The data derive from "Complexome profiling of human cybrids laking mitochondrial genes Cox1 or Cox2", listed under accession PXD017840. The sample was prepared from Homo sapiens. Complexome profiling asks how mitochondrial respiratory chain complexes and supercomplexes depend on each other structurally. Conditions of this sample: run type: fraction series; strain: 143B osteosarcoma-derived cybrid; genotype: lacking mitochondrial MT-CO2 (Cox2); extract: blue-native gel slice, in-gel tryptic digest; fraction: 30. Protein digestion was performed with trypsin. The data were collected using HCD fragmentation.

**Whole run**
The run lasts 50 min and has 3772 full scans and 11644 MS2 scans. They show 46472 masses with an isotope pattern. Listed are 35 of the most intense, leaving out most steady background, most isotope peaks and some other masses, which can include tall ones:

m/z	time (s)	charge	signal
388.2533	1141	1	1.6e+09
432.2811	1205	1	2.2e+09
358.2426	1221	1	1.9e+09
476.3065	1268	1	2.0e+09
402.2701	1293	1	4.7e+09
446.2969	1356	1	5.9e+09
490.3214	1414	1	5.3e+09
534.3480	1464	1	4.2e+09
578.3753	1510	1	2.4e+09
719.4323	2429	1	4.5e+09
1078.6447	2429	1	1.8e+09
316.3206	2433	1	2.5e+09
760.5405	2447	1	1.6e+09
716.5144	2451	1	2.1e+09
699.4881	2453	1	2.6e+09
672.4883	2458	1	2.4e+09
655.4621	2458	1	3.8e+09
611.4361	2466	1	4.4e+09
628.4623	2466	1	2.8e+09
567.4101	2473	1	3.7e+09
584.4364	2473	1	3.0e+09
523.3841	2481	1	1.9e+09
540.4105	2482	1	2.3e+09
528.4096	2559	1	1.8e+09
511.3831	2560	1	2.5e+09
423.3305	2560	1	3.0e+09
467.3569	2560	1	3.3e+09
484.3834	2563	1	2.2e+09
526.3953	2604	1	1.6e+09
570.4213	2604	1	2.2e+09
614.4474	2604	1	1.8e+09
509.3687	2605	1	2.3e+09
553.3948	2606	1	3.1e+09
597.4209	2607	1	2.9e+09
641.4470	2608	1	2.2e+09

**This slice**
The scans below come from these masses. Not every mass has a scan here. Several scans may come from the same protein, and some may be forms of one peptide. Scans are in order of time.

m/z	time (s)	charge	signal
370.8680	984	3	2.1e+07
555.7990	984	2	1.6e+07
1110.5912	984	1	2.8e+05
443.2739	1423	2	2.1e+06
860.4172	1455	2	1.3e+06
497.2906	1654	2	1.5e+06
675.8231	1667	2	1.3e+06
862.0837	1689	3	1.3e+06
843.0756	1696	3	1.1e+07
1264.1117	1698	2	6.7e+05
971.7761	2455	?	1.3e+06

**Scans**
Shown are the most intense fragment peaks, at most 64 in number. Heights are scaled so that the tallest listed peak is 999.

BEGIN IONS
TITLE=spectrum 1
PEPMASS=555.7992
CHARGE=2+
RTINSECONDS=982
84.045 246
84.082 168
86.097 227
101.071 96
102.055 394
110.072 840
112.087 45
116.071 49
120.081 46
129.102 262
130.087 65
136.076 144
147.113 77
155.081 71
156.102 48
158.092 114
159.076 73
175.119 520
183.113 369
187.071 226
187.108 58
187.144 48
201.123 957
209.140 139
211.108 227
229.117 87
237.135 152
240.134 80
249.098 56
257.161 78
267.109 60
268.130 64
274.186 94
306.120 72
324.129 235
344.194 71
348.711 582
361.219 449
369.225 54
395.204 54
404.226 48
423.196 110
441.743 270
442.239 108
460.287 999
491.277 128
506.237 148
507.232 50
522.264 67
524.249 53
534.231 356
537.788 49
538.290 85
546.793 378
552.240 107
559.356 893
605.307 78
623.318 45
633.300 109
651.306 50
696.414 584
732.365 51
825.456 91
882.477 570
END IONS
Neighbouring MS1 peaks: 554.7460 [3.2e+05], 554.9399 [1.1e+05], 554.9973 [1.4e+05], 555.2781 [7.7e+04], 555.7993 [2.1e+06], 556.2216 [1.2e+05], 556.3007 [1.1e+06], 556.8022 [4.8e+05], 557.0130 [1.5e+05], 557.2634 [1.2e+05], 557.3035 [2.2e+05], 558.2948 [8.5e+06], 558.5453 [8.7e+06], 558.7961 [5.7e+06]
Matches: {"EVGEHVVSVR": "99%"}
From: Filamin-C (FLNC, Q14315)
Annotation: 175.12: y1 | 274.19: y2 | 361.22: y3 | 460.29: y4 | 559.36: y5 | 696.41: y6 | 348.71: y6^2 | 825.46: y7 | 882.48: y8 | 441.74: y8^2 | 491.28: y9^2 | 229.12: b2 | 552.24: b5 | 651.31: b6 | 158.09: y1-NH3 | 257.16: y2-NH3 | 344.19: y3-NH3 | 404.23: y7-H2O^2 | 211.11: b2-H2O | 268.13: b3-H2O | 534.23: b5-H2O | 633.30: b6-H2O | 732.37: b7-H2O | 102.06: a1 | 201.12: a2 | 524.25: a5 | 623.32: a6 | 546.79: precursor-H2O^2 | 159.08: int(GE-CO) | 187.07: int(GE) | 187.11: int(VS) | 209.14: int(HV-CO) | 237.14: int(HV) | 249.10: int(EH-H2O) | 267.11: int(EH) | 306.12: int(GEH-H2O) | 324.13: int(GEH) | 423.20: int(VGEH) | 84.05: imm. E-H2O | 110.07: imm. H | 112.09: imm. R-NH3

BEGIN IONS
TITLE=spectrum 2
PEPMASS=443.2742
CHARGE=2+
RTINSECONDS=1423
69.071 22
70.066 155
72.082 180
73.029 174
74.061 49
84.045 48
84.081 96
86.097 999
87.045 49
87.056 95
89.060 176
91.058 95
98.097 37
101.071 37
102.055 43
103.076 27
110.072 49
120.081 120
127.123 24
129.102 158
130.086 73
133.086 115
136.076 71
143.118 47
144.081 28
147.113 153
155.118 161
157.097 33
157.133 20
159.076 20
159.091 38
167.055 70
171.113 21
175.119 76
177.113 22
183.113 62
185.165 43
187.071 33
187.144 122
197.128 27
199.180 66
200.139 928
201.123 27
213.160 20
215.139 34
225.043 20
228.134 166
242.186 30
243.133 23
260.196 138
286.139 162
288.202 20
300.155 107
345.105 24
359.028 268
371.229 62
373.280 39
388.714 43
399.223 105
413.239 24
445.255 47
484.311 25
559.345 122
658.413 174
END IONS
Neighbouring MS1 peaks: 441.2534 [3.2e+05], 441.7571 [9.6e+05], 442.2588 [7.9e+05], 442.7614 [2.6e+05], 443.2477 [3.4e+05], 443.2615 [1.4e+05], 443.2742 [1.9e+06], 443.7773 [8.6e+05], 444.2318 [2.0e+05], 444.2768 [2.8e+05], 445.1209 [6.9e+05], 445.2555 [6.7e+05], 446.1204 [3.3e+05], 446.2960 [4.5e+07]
Matches: {"QVVGELLK": "98%"}
From: WD repeat-containing protein 35 (WDR35, Q9P2L0)
Annotation: 147.11: y1 | 260.20: y2 | 373.28: y3 | 559.35: y5 | 658.41: y6 | 228.13: b2 | 129.10: y1-H2O | 130.09: y1-NH3 | 242.19: y2-H2O | 484.31: y4-H2O | 101.07: a1 | 200.14: a2 | 157.10: int(VG) | 159.08: int(GE-CO) | 187.07: int(GE) | 215.14: int(EL-CO) | 243.13: int(EL) | 286.14: int(VGE) | 300.16: int(GEL) | 399.22: int(VGEL) | 413.24: int(GELL) | 72.08: imm. V | 84.05: imm. E-H2O | 84.08: imm. K-NH3 | 86.10: imm. L/I | 102.06: imm. E

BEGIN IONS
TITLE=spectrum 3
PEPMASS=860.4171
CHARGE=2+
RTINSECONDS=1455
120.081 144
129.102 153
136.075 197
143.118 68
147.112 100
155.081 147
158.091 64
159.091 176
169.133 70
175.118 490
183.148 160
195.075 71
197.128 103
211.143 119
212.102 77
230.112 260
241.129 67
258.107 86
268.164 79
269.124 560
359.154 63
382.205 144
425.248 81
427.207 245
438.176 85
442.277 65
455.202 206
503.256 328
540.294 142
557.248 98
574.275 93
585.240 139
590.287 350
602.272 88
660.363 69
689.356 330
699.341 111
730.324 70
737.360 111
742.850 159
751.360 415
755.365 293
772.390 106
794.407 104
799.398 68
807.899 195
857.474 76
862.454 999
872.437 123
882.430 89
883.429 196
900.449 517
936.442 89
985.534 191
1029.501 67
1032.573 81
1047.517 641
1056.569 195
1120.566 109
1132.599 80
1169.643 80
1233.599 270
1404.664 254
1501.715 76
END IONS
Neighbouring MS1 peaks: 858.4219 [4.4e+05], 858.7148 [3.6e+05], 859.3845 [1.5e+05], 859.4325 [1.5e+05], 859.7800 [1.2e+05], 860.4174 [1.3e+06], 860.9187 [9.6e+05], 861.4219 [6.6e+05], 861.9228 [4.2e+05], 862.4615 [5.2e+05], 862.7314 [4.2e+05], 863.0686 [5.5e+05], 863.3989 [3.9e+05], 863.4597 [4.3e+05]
Matches: not identified

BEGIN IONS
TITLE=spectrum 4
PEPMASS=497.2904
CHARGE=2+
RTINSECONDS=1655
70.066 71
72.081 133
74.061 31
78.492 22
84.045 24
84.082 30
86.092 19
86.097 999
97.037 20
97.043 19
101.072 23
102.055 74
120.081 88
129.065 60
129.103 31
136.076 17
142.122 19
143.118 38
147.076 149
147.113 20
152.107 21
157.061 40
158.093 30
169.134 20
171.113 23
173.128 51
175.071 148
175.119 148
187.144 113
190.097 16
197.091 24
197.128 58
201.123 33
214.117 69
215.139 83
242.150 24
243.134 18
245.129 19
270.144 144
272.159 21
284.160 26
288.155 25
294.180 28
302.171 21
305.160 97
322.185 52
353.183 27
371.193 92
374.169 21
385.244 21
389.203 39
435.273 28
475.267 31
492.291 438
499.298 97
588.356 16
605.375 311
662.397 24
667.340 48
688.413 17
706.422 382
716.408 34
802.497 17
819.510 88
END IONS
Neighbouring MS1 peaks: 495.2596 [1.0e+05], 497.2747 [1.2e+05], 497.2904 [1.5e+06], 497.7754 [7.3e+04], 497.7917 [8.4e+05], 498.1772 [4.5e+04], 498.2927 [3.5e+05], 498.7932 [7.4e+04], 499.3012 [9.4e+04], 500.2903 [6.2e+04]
Matches: {"SSLTLGLFR": "99%"}
From: Multidrug resistance-associated protein 1 (ABCC1, P33527)
Annotation: 175.12: y1 | 322.19: y2 | 435.27: y3 | 492.29: y4 | 605.38: y5 | 706.42: y6 | 819.51: y7 | 175.07: b2 | 288.16: b3 | 389.20: b4 | 158.09: y1-NH3 | 305.16: y2-NH3 | 475.27: y4-NH3 | 588.36: y5-NH3 | 688.41: y6-H2O | 157.06: b2-H2O | 270.14: b3-H2O | 371.19: b4-H2O | 147.08: a2 | 143.12: int(LG-CO) | 171.11: int(LG) | 173.13: int(SL-CO) | 187.14: int(LT-CO) | 197.13: int(LT-H2O) | 201.12: int(SL) | 215.14: int(LT) | 272.16: int(TLG) | 284.16: int(SLT-H2O) | 302.17: int(SLT) | 385.24: int(LTLG) | 74.06: imm. T | 86.10: imm. L/I | 120.08: imm. F

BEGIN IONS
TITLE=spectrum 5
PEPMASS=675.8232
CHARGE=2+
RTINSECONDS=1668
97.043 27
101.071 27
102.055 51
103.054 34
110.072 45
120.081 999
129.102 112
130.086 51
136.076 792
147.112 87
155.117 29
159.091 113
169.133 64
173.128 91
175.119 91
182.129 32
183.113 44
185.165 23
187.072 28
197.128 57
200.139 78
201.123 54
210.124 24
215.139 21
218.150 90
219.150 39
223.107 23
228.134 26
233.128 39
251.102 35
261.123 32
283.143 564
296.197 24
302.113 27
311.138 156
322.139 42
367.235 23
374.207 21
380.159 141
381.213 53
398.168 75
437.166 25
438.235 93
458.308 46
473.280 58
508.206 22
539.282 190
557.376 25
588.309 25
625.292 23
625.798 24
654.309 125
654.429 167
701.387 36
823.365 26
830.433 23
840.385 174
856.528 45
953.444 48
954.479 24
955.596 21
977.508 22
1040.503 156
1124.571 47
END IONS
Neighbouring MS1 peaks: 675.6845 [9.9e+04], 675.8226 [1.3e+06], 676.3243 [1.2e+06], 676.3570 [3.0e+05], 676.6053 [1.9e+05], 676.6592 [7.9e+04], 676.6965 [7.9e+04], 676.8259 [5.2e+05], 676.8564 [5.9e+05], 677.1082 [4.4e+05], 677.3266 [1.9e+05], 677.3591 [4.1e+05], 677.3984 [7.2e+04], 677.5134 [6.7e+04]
Matches: {"FYSLWDTGYAK": "99%"}
From: Dolichyl-diphosphooligosaccharide--protein glycosyltransferase subunit STT3B (STT3B, Q8TCJ2)
Annotation: 147.11: y1 | 218.15: y2 | 381.21: y3 | 438.24: y4 | 539.28: y5 | 654.31: y6 | 840.39: y7 | 1040.50: y9 | 311.14: b2 | 398.17: b3 | 129.10: y1-H2O | 130.09: y1-NH3 | 200.14: y2-H2O | 201.12: y2-NH3 | 823.37: y7-NH3 | 380.16: b3-H2O | 283.14: a2 | 223.11: int(YS-CO) | 251.10: int(YS) | 302.11: int(WD) | 322.14: int(TGY) | 437.17: int(DTGY) | 120.08: imm. F | 136.08: imm. Y | 159.09: imm. W

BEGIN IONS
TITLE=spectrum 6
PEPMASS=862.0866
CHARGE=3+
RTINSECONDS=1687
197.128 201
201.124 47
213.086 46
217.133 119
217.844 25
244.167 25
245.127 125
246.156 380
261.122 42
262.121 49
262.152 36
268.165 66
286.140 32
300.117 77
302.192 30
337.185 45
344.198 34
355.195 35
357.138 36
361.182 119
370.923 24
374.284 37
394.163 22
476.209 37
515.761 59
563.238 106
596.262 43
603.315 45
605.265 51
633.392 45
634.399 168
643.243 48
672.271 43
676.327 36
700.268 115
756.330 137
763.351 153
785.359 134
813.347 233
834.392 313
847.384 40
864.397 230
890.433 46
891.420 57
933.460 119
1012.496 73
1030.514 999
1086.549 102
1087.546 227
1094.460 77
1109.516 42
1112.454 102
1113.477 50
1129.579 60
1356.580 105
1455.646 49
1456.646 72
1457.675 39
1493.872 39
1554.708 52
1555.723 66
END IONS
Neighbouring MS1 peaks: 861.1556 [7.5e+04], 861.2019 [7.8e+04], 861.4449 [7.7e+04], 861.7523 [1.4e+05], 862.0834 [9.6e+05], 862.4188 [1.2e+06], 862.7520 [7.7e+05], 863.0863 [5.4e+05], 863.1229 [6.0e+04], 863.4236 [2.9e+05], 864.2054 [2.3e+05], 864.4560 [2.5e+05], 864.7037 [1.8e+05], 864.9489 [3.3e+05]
Matches: {"FNDEH[Carbamidomethyl]IPDSPFVVPVASLSDDAR": "25%", "FNDEHIPD[Carbamidomethyl]SPFVVPVASLSDDAR": "20%", "FND[Carbamidomethyl]EHIPDSPFVVPVASLSDDAR": "15%", "FNDE[Carbamidomethyl]HIPDSPFVVPVASLSDDAR": "10%"}
From: Filamin-C (FLNC, Q14315), if the peptide is right
Annotation under the best match: 246.16: y2 | 361.18: y3 | 476.21: y4 | 563.24: y5 | 676.33: y6 | 763.35: y7 | 834.39: y8 | 933.46: y9 | 1030.51: y10 | 515.76: y10^2 | 1129.58: y11 | 262.12: b2 | 700.27: b5 | 813.35: b6 | 1112.45: b9 | 605.27: b10^2 | 1356.58: b11 | 1455.65: b12 | 1554.71: b13 | 1012.50: y10-H2O | 1094.46: b9-H2O | 596.26: b10-H2O^2 | 672.27: a5 | 785.36: a6 | 197.13: int(VP) | 201.12: int(SL) | 213.09: int(PD) | 217.13: int(PF-CO) | 245.13: int(PF) | 268.17: int(PVA) | 300.12: int(PDS) | 344.20: int(PFV) | 355.20: int(PVAS) | 1456.65: b12 isotope | 1555.72: b13 isotope

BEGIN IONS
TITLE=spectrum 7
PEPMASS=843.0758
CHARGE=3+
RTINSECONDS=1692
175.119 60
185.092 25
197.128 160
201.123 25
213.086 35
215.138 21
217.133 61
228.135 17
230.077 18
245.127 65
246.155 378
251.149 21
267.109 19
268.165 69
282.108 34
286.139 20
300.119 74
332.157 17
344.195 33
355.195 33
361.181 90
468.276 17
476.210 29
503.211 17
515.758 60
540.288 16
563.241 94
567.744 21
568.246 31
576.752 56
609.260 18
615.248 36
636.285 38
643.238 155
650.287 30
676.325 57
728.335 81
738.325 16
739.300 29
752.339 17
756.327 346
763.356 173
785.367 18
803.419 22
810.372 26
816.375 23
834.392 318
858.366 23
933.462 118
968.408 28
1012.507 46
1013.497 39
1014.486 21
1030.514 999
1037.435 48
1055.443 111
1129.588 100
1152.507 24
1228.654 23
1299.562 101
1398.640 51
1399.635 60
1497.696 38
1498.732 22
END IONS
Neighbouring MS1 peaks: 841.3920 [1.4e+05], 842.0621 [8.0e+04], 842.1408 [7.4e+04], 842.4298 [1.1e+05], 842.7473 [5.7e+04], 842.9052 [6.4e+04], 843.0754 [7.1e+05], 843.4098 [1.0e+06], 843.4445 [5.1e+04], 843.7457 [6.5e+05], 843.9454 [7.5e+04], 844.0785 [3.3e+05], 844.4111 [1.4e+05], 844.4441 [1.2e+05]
Matches: {"FNDEHIPDSPFVVPVASLSDDAR": "99%"}
From: Filamin-C (FLNC, Q14315)
Annotation: 175.12: y1 | 246.16: y2 | 361.18: y3 | 476.21: y4 | 563.24: y5 | 676.33: y6 | 763.36: y7 | 834.39: y8 | 933.46: y9 | 1030.51: y10 | 515.76: y10^2 | 1129.59: y11 | 1228.65: y12 | 643.24: b5 | 756.33: b6 | 968.41: b8 | 1055.44: b9 | 1152.51: b10 | 576.75: b10^2 | 1299.56: b11 | 650.29: b11^2 | 1398.64: b12 | 1497.70: b13 | 816.38: y8-H2O | 1012.51: y10-H2O | 1013.50: y10-NH3 | 738.33: b6-H2O | 739.30: b6-NH3 | 1037.44: b9-H2O | 567.74: b10-H2O^2 | 615.25: a5 | 728.34: a6 | 185.09: int(SP) | 197.13: int(VP) | 201.12: int(SL) | 213.09: int(PD) | 217.13: int(PF-CO) | 230.08: int(ND) | 245.13: int(PF) | 251.15: int(HI) | 267.11: int(EH) | 268.17: int(PVA) | 282.11: int(PDS-H2O) | 300.12: int(PDS) | 332.16: int(SPF) | 344.20: int(PFV) | 355.20: int(PVAS) | 1399.64: b12 isotope

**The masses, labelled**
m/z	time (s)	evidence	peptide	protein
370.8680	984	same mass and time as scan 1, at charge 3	EVGEHVVSVR	FLNC
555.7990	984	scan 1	EVGEHVVSVR	FLNC
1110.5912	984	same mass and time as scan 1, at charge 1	EVGEHVVSVR	FLNC
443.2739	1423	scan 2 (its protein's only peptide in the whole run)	QVVGELLK	WDR35 (rests on one peptide)
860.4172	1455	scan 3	not assigned	-
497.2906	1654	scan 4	SSLTLGLFR	ABCC1
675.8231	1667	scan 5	FYSLWDTGYAK	STT3B
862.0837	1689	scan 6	FNDEH[Carbamidomethyl]IPDSPFVVPVASLSDDAR (only a guess)	FLNC, if the peptide is right
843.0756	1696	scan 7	FNDEHIPDSPFVVPVASLSDDAR	FLNC
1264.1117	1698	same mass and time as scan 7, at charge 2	FNDEHIPDSPFVVPVASLSDDAR	FLNC
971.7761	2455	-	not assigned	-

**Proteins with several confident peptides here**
- Scans 1 and 7: 2 peptides of Filamin-C (FLNC, Q14315). These scans cover residues 2009-2018 and 2387-2409 of its 2725 residues. Scan 6 may belong here too.